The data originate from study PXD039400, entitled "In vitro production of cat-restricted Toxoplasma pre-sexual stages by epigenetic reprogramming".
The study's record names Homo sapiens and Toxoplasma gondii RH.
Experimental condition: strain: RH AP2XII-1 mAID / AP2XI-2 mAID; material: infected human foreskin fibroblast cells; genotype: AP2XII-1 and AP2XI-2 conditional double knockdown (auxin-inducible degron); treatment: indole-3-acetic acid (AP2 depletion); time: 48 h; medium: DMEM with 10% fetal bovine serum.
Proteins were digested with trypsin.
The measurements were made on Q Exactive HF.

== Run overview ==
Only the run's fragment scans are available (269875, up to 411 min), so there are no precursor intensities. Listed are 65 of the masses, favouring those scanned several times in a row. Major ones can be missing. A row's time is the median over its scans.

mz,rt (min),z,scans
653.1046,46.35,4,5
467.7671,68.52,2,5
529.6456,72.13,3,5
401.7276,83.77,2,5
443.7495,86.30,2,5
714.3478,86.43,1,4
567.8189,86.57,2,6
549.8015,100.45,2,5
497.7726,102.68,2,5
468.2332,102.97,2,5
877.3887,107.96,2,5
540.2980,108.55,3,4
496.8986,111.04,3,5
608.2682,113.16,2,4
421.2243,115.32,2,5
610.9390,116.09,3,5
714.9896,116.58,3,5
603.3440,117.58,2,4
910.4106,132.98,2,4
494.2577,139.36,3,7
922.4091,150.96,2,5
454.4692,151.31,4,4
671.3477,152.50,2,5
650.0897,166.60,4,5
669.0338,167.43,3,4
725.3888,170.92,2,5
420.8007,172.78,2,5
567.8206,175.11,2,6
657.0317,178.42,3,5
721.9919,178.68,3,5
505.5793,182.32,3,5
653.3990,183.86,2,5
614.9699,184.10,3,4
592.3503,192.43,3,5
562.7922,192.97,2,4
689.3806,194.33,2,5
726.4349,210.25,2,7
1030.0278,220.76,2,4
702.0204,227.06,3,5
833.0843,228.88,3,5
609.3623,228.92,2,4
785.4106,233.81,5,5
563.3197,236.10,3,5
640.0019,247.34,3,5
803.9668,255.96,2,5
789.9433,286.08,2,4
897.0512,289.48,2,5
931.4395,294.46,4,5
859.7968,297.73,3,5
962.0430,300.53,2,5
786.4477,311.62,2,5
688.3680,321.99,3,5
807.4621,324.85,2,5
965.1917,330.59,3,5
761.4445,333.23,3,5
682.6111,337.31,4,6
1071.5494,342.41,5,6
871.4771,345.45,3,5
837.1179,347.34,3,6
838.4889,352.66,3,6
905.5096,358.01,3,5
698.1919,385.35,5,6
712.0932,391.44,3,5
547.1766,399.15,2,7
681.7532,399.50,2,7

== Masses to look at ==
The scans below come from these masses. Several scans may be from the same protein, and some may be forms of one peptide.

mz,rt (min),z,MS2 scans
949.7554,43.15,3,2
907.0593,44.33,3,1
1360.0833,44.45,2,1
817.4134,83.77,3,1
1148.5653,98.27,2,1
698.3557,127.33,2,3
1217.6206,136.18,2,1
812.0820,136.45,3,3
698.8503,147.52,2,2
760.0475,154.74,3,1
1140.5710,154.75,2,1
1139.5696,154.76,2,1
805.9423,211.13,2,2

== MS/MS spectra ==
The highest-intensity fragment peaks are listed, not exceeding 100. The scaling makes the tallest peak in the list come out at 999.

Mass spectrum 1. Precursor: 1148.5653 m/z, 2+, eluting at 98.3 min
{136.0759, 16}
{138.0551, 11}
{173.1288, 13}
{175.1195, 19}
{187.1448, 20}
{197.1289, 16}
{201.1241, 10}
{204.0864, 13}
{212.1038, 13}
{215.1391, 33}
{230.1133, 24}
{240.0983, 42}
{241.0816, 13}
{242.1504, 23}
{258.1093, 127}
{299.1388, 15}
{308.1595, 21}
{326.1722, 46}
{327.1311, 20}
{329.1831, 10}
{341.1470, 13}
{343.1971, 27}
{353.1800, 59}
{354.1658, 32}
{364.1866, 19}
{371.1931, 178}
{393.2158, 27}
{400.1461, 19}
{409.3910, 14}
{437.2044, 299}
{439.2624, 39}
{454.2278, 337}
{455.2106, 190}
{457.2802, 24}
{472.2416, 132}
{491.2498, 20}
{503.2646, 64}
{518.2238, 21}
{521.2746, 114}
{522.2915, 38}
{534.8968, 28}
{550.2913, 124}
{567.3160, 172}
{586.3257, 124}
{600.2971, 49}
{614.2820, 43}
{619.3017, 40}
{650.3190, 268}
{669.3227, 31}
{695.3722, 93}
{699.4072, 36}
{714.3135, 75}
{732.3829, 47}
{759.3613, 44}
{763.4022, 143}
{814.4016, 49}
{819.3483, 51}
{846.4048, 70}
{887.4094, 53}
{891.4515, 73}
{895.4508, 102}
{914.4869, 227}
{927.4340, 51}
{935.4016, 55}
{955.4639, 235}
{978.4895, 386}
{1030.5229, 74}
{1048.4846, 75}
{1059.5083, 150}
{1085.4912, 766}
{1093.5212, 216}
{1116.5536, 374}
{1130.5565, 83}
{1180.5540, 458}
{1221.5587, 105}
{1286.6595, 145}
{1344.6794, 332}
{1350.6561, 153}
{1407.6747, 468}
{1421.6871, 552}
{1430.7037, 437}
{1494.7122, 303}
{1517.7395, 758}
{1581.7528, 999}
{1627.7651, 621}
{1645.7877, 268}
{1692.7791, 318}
Match: QEITIQSSGGLSDSQIEQM(+15.99)VK picked at isotope +2 (confidence 0.99)
Peaks accounted for:
int(LS-CO)	173.1288
int(IT-CO)	187.1448
int(IT-H2O)	197.1289
int(LS)	201.1241
int(IT)	215.1391
a2	230.1133
b2-H2O	240.0983
b2-NH3	241.0816
int(IQ)	242.1504
b2	258.1093
int(IQS)	329.1831
a3	343.1971
b3-H2O	353.1800
b3-NH3	354.1658
b3	371.1931
y3	393.2158
b4-H2O	454.2278
b4-NH3	455.2106
y4-CH4SO	457.2802
b4	472.2416
y4-H2O	503.2646
y4	521.2746
b5-H2O	567.3160
y5	650.3190
b6-H2O	695.3722
y6-CH4SO	699.4072
y6	763.4022
y16-H2O²⁺	846.4048
y7	891.4515
b9-NH3	927.4340
y8	978.4895
y9	1093.5212
y10-CH4SO	1116.5536
y10	1180.5540
y12-CH4SO	1286.6595
y12	1350.6561
y13	1407.6747
y14	1494.7122
y15-CH4SO	1517.7395
y15	1581.7528
b16-NH3	1627.7651
y16-NH3	1692.7791

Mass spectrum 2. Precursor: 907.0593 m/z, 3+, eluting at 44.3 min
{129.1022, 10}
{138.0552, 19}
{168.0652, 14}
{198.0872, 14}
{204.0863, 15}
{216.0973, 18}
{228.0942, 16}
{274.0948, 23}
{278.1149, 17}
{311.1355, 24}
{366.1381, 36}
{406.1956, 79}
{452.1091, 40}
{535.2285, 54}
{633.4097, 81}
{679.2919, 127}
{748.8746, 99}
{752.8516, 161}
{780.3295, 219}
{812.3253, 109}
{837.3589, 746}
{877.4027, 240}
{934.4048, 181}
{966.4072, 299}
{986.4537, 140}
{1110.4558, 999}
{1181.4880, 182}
Match: ISQQAYNQAGSTDSSAGSEGTGSESGDK (confidence 0.90)
Peaks accounted for:
y1-H2O	129.1022
int(SQ-H2O)	198.0872
int(SQ)	216.0973
int(YN)	278.1149
y4	406.1956
y5	535.2285
y7	679.2919
y8	780.3295
y9	837.3589
y10	966.4072
b9-H2O	986.4537
y12	1110.4558
y13	1181.4880

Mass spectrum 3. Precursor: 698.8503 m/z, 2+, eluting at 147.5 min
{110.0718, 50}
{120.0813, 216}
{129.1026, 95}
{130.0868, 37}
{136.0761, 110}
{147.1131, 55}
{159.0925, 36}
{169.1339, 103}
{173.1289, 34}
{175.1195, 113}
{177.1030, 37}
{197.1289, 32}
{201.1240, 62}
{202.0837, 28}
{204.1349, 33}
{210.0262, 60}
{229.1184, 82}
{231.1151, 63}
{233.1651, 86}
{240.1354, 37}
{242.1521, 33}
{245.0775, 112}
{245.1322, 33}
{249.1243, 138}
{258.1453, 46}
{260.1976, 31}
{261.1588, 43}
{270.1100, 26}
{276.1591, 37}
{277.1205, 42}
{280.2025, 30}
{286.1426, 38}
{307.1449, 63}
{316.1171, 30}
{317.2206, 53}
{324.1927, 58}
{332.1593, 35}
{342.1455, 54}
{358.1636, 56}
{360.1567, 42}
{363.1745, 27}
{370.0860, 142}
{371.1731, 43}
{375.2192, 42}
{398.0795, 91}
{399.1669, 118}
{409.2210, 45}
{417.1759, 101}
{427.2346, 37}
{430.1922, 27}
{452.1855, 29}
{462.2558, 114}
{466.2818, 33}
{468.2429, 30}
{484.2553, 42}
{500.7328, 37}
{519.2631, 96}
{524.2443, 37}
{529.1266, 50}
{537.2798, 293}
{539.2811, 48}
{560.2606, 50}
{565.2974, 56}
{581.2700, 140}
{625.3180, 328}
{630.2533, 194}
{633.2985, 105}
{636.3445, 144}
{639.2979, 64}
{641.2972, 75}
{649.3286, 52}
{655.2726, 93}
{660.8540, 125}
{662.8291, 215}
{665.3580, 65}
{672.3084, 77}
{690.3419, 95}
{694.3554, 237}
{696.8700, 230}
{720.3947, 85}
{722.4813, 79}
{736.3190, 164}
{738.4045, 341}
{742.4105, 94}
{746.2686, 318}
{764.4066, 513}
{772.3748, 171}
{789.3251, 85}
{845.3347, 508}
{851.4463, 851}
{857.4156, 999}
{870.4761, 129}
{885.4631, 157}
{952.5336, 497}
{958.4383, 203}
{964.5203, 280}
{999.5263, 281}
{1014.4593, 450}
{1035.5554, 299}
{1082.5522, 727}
Match: N(+0.98)EAETLIYSVEK (confidence 0.98)
Peaks accounted for:
y1-H2O	129.1026
y1-NH3	130.0868
Y immonium	136.0761
y1	147.1131
b2	245.0775
y2-H2O	258.1453
y2	276.1591
b3	316.1171
y3	375.2192
y4	462.2558
y5	625.3180
prec-NH3²⁺	690.3419
y6-H2O	720.3947
y6	738.4045
b7	772.3748
y8	952.5336

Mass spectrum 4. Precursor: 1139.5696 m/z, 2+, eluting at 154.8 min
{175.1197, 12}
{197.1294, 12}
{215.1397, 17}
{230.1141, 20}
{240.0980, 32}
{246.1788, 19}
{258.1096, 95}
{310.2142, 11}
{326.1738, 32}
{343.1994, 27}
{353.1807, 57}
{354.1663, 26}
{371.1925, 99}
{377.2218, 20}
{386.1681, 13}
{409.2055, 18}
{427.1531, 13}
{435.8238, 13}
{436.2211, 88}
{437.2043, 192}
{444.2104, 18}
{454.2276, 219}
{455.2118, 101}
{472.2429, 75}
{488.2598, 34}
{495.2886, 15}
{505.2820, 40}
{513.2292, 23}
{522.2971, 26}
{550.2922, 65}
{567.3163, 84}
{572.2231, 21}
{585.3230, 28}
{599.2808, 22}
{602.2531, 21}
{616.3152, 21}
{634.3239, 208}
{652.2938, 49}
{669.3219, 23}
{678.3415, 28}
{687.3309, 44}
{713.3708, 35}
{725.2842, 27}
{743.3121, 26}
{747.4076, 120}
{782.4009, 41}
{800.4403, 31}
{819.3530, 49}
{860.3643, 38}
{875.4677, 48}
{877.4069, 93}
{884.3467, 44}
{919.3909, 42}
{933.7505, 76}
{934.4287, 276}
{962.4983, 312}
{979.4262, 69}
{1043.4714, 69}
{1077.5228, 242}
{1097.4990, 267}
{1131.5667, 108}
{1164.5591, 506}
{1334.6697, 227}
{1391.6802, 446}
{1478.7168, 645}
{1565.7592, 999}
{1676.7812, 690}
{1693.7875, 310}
Match: QEITIQSSGGLSDSQIEQMVK (confidence 0.99)
Peaks accounted for:
int(IT-H2O)	197.1294
int(IT)	215.1397
a2	230.1141
b2-H2O	240.0980
y2	246.1788
b2	258.1096
a3	343.1994
b3-H2O	353.1807
b3-NH3	354.1663
b3	371.1925
y3	377.2218
int(DSQI)	444.2104
b4-H2O	454.2276
b4-NH3	455.2118
b4	472.2429
y4-NH3	488.2598
y4	505.2820
b5-H2O	567.3163
b5	585.3230
y5-H2O	616.3152
y5	634.3239
y13-H2O²⁺	687.3309
y6	747.4076
b7-H2O	782.4009
y7	875.4677
y8	962.4983
y9	1077.5228
y10	1164.5591
y12	1334.6697
y13	1391.6802
y14	1478.7168
y15	1565.7592
y16-NH3	1676.7812
y16	1693.7875

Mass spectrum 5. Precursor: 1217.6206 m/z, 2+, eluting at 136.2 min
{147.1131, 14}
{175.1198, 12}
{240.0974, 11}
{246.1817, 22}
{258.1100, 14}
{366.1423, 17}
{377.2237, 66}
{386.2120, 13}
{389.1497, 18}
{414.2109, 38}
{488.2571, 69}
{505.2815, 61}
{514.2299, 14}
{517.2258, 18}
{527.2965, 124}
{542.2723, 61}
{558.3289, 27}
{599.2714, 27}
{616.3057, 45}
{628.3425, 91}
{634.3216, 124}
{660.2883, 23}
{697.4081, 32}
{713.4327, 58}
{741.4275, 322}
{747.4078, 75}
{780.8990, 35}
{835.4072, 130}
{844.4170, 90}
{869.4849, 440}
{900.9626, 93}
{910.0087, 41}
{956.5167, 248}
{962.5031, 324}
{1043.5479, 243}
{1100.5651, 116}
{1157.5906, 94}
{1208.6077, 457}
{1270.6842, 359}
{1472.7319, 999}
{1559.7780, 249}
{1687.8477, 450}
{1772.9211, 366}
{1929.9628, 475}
Relative to scan 4, the neutral mass is about 156.10 Da heavier. The peaks in common include scan 4's y2, y3, y4, y5, y6 and y8. Moved by the same mass: that scan's b2 to 414.2109 (b3 here), b3 to 527.2965 (b4 here), b4 to 628.3425 (b5 here), b5 to 741.4275 (b6 here).
Match: RQEITIQSSGGLSDSQIEQMVK (confidence 0.99)
Peaks accounted for:
y1	147.1131
int(QE-H2O)	240.0974
y2	246.1817
int(QE)	258.1100
y3	377.2237
a3	386.2120
int(EQM)	389.1497
b3	414.2109
y4-NH3	488.2571
y4	505.2815
b4	527.2965
y5-H2O	616.3057
b5	628.3425
y5	634.3216
a6	713.4327
b6	741.4275
y6	747.4078
b16-H2O²⁺	835.4072
b16²⁺	844.4170
b7	869.4849
b17²⁺	900.9626
b8	956.5167
y8	962.5031
b9	1043.5479
b10	1100.5651
b11	1157.5906
prec-H2O²⁺	1208.6077
b12	1270.6842
b14	1472.7319
b15	1559.7780
b16	1687.8477
b18	1929.9628

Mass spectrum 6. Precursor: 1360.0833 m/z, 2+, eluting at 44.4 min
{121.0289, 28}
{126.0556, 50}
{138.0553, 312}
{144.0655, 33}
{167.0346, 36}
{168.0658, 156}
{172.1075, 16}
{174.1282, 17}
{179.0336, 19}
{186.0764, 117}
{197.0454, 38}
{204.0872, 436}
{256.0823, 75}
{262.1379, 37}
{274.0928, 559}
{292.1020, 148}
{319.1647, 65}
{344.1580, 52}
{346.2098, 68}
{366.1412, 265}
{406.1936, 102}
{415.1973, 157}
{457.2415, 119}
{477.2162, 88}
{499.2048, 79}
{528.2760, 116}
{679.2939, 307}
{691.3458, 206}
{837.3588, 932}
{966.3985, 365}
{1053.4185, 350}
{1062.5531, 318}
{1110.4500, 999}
Same neutral mass as scan 2, in a different charge state and at about the same time. The peaks in common include scan 2's y4, y7, y9, y10 and y12.
Match: ISQQAYNQAGSTDSSAGSEGTGSESGDK (confidence 0.90)
Peaks accounted for:
y2	262.1379
y3	319.1647
int(SQQ)	344.1580
y4	406.1936
b4	457.2415
b5	528.2760
y7	679.2939
b6	691.3458
y9	837.3588
y10	966.3985
y11	1053.4185
y12	1110.4500

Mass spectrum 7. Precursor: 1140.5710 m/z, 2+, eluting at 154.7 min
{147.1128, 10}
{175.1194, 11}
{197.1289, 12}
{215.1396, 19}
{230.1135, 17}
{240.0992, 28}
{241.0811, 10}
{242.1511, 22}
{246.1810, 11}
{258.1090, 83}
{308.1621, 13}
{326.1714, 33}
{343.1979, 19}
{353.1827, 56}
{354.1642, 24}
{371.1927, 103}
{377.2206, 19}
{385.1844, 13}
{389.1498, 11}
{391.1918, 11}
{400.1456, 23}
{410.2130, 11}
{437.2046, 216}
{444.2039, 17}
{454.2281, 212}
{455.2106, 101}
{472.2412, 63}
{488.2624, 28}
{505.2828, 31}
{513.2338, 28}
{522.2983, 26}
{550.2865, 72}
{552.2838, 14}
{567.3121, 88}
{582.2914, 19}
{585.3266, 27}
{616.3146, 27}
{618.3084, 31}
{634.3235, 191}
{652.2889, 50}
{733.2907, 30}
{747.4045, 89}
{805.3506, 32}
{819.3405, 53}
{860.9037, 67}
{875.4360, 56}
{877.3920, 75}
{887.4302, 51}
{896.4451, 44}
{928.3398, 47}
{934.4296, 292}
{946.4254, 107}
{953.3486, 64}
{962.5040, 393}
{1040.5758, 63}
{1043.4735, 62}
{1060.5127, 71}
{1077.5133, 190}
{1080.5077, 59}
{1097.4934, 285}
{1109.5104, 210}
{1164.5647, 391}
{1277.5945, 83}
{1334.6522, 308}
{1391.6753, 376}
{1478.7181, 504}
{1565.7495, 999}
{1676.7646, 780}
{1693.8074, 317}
Match: QEITIQSSGGLSDSQIEQMVK picked at isotope +2 (confidence 0.99)
Peaks accounted for:
y1	147.1128
int(IT-H2O)	197.1289
int(IT)	215.1396
a2	230.1135
b2-H2O	240.0992
b2-NH3	241.0811
int(IQ)	242.1511
y2	246.1810
b2	258.1090
a3	343.1979
b3-H2O	353.1827
b3-NH3	354.1642
b3	371.1927
y3	377.2206
int(EQM)	389.1498
b4-H2O	454.2281
b4-NH3	455.2106
b4	472.2412
y4-NH3	488.2624
y4	505.2828
b5-H2O	567.3121
b5	585.3266
y5-H2O	616.3146
y5	634.3235
y6	747.4045
b8	887.4302
y8	962.5040
y9-NH3	1060.5127
y9	1077.5133
y10	1164.5647
y12	1334.6522
y13	1391.6753
y14	1478.7181
y15	1565.7495
y16-NH3	1676.7646
y16	1693.8074

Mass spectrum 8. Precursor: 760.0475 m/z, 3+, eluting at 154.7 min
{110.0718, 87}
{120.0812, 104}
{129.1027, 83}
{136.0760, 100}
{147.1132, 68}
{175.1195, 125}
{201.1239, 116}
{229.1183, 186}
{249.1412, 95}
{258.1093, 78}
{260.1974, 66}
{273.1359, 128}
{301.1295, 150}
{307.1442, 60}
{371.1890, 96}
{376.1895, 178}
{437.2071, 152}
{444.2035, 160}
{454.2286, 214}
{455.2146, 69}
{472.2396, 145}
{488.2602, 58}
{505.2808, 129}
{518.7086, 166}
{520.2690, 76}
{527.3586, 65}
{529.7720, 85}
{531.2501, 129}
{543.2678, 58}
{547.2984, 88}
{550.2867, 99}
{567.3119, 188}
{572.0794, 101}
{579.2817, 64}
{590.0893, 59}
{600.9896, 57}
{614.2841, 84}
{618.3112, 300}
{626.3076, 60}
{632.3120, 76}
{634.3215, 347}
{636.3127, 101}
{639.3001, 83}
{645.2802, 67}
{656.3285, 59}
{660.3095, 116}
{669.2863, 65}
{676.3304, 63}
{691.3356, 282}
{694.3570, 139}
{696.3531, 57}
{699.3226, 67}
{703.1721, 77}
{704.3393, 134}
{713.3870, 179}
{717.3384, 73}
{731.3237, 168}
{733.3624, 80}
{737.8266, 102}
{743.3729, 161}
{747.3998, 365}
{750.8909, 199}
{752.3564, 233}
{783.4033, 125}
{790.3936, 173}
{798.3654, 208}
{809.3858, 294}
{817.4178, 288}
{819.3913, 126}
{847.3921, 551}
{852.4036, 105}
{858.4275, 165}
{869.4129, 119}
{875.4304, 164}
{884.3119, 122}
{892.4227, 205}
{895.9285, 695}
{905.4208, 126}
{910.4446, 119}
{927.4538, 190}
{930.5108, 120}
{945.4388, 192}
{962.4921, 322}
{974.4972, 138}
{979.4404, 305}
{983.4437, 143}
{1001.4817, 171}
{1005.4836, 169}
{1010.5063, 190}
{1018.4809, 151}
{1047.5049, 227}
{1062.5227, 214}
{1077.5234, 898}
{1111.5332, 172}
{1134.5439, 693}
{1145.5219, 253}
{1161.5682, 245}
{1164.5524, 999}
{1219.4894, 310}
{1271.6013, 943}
The same neutral mass as scan 4, at another charge and at about the same time. Recurring here: that scan's b3, b4, y4, y5, y6, y8, y9 and y10.
Match: QEITIQSSGGLSDSQIEQMVK (confidence 0.99)
Peaks accounted for:
y1-H2O	129.1027
y1	147.1132
b2	258.1093
b3	371.1890
b4-H2O	454.2286
b4-NH3	455.2146
b4	472.2396
y4-NH3	488.2602
y4	505.2808
b5-H2O	567.3119
y5	634.3215
y13²⁺	696.3531
b6	713.3870
y6	747.3998
b7-NH3	783.4033
y16²⁺	847.3921
y7-NH3	858.4275
b9-NH3	927.4538
y8	962.4921
b10	1001.4817
y9	1077.5234
y10	1164.5524

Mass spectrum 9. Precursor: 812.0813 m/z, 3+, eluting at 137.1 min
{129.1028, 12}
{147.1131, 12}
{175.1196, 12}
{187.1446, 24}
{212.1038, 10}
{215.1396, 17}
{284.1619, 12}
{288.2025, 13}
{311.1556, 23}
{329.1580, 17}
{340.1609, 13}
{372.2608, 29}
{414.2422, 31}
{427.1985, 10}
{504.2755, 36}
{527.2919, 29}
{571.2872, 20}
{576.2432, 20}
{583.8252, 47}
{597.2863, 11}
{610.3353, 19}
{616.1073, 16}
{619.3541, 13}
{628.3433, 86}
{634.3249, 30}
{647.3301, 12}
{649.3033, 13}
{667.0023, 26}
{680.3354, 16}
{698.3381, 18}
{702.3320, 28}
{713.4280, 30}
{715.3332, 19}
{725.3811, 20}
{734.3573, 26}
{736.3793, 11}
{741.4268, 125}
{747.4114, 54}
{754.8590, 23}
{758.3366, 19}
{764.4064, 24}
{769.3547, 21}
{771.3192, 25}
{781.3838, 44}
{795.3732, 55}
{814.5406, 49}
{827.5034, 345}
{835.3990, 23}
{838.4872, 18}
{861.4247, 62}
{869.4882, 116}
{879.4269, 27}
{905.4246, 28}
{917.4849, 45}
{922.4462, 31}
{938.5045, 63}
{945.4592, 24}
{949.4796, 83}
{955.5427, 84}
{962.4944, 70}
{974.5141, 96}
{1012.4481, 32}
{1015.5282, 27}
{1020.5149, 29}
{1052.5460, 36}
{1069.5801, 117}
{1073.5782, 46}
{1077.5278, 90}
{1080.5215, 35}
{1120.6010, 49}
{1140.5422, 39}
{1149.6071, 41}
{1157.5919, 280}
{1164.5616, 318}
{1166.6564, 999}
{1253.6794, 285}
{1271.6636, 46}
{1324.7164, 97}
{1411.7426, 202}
Same neutral mass as scan 5, at another charge. Shared peaks include scan 5's b5, b6, b7, b11, y1, y5, y6 and y8.
Match: RQEITIQSSGGLSDSQIEQMVK (confidence 0.99)
Peaks accounted for:
y1-H2O	129.1028
y1	147.1131
b4	527.2919
b5-H2O	610.3353
b5	628.3433
y5	634.3249
a6	713.4280
b6	741.4268
y6	747.4114
b7	869.4882
b8-H2O	938.5045
y8	962.4944
b19-H2O²⁺	1020.5149
y9	1077.5278
b11	1157.5919
y10	1164.5616

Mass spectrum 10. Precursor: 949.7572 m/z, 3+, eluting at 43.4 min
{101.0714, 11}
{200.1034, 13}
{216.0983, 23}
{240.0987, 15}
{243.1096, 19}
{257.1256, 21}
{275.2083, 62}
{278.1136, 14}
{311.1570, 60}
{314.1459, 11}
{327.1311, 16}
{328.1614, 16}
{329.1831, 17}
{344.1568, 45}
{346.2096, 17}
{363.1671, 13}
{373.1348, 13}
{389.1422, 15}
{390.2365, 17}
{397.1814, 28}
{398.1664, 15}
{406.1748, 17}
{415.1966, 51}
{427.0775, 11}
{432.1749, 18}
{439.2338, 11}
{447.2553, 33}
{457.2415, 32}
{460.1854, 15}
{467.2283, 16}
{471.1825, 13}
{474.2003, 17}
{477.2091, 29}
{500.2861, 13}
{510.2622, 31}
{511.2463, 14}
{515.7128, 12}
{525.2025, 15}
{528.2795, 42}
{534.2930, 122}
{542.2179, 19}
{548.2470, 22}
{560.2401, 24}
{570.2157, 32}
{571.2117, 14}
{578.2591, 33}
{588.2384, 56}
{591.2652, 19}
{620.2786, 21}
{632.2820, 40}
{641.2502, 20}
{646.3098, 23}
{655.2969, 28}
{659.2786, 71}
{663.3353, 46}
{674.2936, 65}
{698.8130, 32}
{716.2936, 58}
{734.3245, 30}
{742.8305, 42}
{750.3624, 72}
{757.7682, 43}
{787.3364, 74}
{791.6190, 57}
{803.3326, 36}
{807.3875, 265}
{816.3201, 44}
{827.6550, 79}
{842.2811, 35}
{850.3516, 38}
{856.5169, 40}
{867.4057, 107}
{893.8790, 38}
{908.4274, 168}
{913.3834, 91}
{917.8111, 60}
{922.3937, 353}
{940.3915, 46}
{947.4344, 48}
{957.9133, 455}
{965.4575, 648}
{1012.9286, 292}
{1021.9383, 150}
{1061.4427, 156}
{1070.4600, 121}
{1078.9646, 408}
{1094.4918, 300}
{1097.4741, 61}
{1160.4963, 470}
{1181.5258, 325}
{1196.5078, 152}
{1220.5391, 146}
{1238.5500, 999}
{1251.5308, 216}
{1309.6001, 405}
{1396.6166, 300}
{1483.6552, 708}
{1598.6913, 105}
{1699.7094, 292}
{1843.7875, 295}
Relative to scan 2, the neutral mass is about 128.09 Da heavier. Shifted by that mass: scan 2's y4 to 534.2930 (y5 here), y5 to 663.3353 (y6 here), y7 to 807.3875 (y8 here), y8 to 908.4274 (y9 here), y9 to 965.4575 (y10 here).
Match: ISQQAYNQAGSTDSSAGSEGTGSESGDKK (confidence 0.99)
Peaks accounted for:
Q immonium	101.0714
int(QA)	200.1034
int(SQ)	216.0983
int(NQ)	243.1096
int(QQ)	257.1256
y2	275.2083
int(YN)	278.1136
int(NQA)	314.1459
int(QQA)	328.1614
b3	329.1831
int(SQQ)	344.1568
int(QAY)	363.1671
y3	390.2365
int(YNQ)	406.1748
int(SQQA)	415.1966
b4-H2O	439.2338
y4	447.2553
b4	457.2415
int(QAYN)	477.2091
a5	500.2861
b5-H2O	510.2622
b5-NH3	511.2463
b5	528.2795
y5	534.2930
y12²⁺	591.2652
y6-NH3	646.3098
y14²⁺	655.2969
y6	663.3353
y15²⁺	698.8130
y7	750.3624
y8	807.3875
y19²⁺	893.8790
y9	908.4274
y20-H2O²⁺	913.3834
y20²⁺	922.3937
y10-H2O	947.4344
y21²⁺	957.9133
y10	965.4575
y22-H2O²⁺	1012.9286
y22²⁺	1021.9383
y23-NH3²⁺	1070.4600
y23²⁺	1078.9646
y11	1094.4918
y24²⁺	1160.4963
y12	1181.5258
y13-H2O	1220.5391
y13	1238.5500
y26-NH3²⁺	1251.5308
y14	1309.6001
y15	1396.6166
y16	1483.6552
y17	1598.6913
y18	1699.7094
y20	1843.7875

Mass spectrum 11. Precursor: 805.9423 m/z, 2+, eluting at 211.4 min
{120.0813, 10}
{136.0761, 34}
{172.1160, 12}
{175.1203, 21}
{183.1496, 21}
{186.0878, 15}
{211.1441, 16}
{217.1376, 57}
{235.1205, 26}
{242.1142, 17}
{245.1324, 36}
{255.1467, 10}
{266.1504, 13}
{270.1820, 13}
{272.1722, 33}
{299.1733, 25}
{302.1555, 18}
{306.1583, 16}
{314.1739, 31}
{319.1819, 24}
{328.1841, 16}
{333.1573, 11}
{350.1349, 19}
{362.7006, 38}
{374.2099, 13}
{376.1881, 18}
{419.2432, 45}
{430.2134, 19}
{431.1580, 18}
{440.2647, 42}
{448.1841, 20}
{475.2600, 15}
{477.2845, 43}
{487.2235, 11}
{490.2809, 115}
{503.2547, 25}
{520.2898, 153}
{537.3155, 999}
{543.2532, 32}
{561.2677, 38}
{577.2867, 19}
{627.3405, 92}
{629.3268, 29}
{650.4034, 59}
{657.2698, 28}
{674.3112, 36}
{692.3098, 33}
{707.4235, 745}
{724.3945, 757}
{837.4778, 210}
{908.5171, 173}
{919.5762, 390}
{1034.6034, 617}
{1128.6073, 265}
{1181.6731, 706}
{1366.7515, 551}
Match: MLGQFDLVGIPPAPR (confidence 0.99)
Peaks accounted for:
F immonium	120.0813
y1	175.1203
int(IP-CO)	183.1496
int(GQ)	186.0878
int(IP)	211.1441
a2	217.1376
b2	245.1324
y2-NH3	255.1467
int(PPA)	266.1504
int(LVG)	270.1820
y2	272.1722
int(LGQ)	299.1733
b3	302.1555
int(GQF)	333.1573
int(FDL)	376.1881
b4	430.2134
y4	440.2647
int(GQFD)	448.1841
int(FDLV)	475.2600
y5-NH3	520.2898
y5	537.3155
b5	577.2867
y6	650.4034
b6	692.3098
y7	707.4235
y9	919.5762
y10	1034.6034
y11	1181.6731
y13	1366.7515

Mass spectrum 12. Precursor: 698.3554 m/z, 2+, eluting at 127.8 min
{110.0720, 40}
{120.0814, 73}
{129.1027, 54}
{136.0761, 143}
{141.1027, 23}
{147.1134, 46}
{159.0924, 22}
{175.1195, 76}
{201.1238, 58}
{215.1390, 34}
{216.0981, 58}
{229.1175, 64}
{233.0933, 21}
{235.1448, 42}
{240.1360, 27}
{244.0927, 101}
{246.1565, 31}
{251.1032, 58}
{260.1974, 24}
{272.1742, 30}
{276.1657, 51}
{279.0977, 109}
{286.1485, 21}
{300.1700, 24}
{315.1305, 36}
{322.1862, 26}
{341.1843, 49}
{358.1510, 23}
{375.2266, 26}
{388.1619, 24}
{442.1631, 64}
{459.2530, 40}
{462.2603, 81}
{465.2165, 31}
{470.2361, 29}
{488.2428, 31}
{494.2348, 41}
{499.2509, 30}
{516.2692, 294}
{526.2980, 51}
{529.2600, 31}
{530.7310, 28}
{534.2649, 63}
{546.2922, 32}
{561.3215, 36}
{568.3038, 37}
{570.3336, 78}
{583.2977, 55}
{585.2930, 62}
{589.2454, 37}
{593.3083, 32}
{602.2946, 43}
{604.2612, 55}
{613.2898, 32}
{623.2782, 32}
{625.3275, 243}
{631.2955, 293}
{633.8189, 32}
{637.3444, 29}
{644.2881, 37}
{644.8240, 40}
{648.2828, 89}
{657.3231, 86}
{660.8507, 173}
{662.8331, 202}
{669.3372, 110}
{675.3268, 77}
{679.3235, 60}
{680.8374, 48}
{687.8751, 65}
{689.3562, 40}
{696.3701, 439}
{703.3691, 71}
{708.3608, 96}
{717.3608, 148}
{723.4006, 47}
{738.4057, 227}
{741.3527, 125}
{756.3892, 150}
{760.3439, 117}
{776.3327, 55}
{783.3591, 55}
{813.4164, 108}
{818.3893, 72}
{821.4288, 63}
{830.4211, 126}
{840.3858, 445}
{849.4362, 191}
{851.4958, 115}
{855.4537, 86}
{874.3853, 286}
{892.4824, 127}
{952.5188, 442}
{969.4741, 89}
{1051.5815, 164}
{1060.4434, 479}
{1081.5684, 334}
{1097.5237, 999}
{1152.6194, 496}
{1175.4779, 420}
Against scan 3, the neutral mass is about 0.99 Da lighter. Shared peaks include that scan's y1, y3, y4, y5, y6 and y8. Moved by the same mass: scan 3's b2 to 244.0927, b3 to 315.1305.
Match: NEAETLIYSVEK (confidence 0.99)
Peaks accounted for:
y1-H2O	129.1027
Y immonium	136.0761
y1	147.1134
a2	216.0981
b2	244.0927
b3	315.1305
y3	375.2266
y4	462.2603
y10-NH3²⁺	568.3038
y5	625.3275
prec-H2O²⁺	689.3562
y6	738.4057
y7	851.4958
y8	952.5188
y9	1081.5684
y10	1152.6194

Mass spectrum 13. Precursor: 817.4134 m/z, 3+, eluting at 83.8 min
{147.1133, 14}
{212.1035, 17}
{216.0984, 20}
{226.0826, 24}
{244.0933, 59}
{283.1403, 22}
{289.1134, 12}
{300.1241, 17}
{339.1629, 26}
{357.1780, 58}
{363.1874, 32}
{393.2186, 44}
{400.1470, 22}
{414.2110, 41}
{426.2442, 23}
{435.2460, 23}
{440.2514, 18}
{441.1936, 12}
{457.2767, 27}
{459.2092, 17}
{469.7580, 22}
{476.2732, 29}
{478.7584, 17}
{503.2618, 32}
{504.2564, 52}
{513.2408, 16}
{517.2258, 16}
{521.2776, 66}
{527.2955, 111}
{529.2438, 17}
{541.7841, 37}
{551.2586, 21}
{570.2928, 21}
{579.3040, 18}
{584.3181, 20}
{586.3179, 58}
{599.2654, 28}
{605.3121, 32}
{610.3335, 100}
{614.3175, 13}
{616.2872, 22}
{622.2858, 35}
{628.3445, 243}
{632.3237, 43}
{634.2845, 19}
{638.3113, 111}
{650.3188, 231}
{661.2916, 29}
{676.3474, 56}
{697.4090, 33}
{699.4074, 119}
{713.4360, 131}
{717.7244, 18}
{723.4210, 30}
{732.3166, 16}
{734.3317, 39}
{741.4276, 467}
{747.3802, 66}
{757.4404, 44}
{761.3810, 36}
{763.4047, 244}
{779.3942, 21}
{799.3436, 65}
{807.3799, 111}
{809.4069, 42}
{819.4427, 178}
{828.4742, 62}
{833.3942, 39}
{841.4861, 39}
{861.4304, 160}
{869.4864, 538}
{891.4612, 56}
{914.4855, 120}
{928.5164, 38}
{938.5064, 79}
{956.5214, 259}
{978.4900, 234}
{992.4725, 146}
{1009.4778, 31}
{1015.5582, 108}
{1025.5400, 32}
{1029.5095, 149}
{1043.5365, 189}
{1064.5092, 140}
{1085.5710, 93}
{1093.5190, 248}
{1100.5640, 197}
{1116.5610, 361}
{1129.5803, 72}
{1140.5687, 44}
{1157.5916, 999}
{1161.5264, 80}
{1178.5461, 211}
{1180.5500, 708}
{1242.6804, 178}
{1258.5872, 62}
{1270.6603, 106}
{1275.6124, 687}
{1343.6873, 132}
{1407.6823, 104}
Compared with scan 5, the neutral mass is about 15.99 Da heavier. Shared peaks include that scan's b5, b6, b7, b8, b9, b10, b11 and y1. Shifted by that mass: that scan's y3 to 393.2186, y4 to 521.2776, y5 to 650.3188, y6 to 763.4047, y8 to 978.4900.
Match: RQEITIQSSGGLSDSQIEQM(+15.99)VK (confidence 0.99)
Peaks accounted for:
y1	147.1133
int(QS)	216.0984
int(SSGG)	289.1134
y3	393.2186
b3	414.2110
b7-H2O²⁺	426.2442
b7²⁺	435.2460
y4-CH4SO	457.2767
b8-H2O²⁺	469.7580
b8²⁺	478.7584
y4-H2O	503.2618
y4-NH3	504.2564
y4	521.2776
b4	527.2955
b10-H2O²⁺	541.7841
b11-H2O²⁺	570.2928
b11²⁺	579.3040
y5-CH4SO	586.3179
b5-H2O	610.3335
b5	628.3445
y11-H2O²⁺	638.3113
y5	650.3188
y6-CH4SO	699.4074
a6	713.4360
b6-H2O	723.4210
b6	741.4276
y6	763.4047
a7	841.4861
b7	869.4864
y7	891.4612
b8-H2O	938.5064
b8	956.5214
y8	978.4900
a9	1015.5582
b9-H2O	1025.5400
b19²⁺	1029.5095
b9	1043.5365
y9	1093.5190
b10	1100.5640
y10-CH4SO	1116.5610
b11-NH3	1140.5687
b11	1157.5916
y10	1180.5500
y11-H2O	1275.6124
y13-CH4SO	1343.6873
y13	1407.6823

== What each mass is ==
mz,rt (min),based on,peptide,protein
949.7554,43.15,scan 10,ISQQAYNQAGSTDSSAGSEGTGSESGDKK,Heat shock protein (B6KHU4)
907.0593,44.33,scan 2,ISQQAYNQAGSTDSSAGSEGTGSESGDK,Heat shock protein (B6KHU4)
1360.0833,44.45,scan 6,ISQQAYNQAGSTDSSAGSEGTGSESGDK,Heat shock protein (B6KHU4)
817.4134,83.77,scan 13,RQEITIQSSGGLSDSQIEQM(+15.99)VK,Heat shock protein (B6KHU4)
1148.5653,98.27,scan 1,QEITIQSSGGLSDSQIEQM(+15.99)VK picked at isotope +2,Heat shock protein (B6KHU4)
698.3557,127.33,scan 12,NEAETLIYSVEK,Heat shock protein (B6KHU4)
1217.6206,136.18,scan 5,RQEITIQSSGGLSDSQIEQMVK,Heat shock protein (B6KHU4)
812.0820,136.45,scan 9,RQEITIQSSGGLSDSQIEQMVK,Heat shock protein (B6KHU4)
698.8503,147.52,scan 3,N(+0.98)EAETLIYSVEK,Heat shock protein (B6KHU4)
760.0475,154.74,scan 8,QEITIQSSGGLSDSQIEQMVK,Heat shock protein (B6KHU4)
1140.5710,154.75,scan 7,QEITIQSSGGLSDSQIEQMVK picked at isotope +2,Heat shock protein (B6KHU4)
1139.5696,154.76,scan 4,QEITIQSSGGLSDSQIEQMVK,Heat shock protein (B6KHU4)
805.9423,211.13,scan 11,MLGQFDLVGIPPAPR,Heat shock protein (B6KHU4)

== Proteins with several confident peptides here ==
- Scans 1, 2, 3, 4, 5, 6, 7, 8, 9, 10, 11, 12 and 13: 6 peptides of Heat shock protein (BN1205_000570, B6KHU4, Toxoplasma gondii). These scans cover residues 553-567, 596-617, 637-648 and 698-726 of its 728 residues.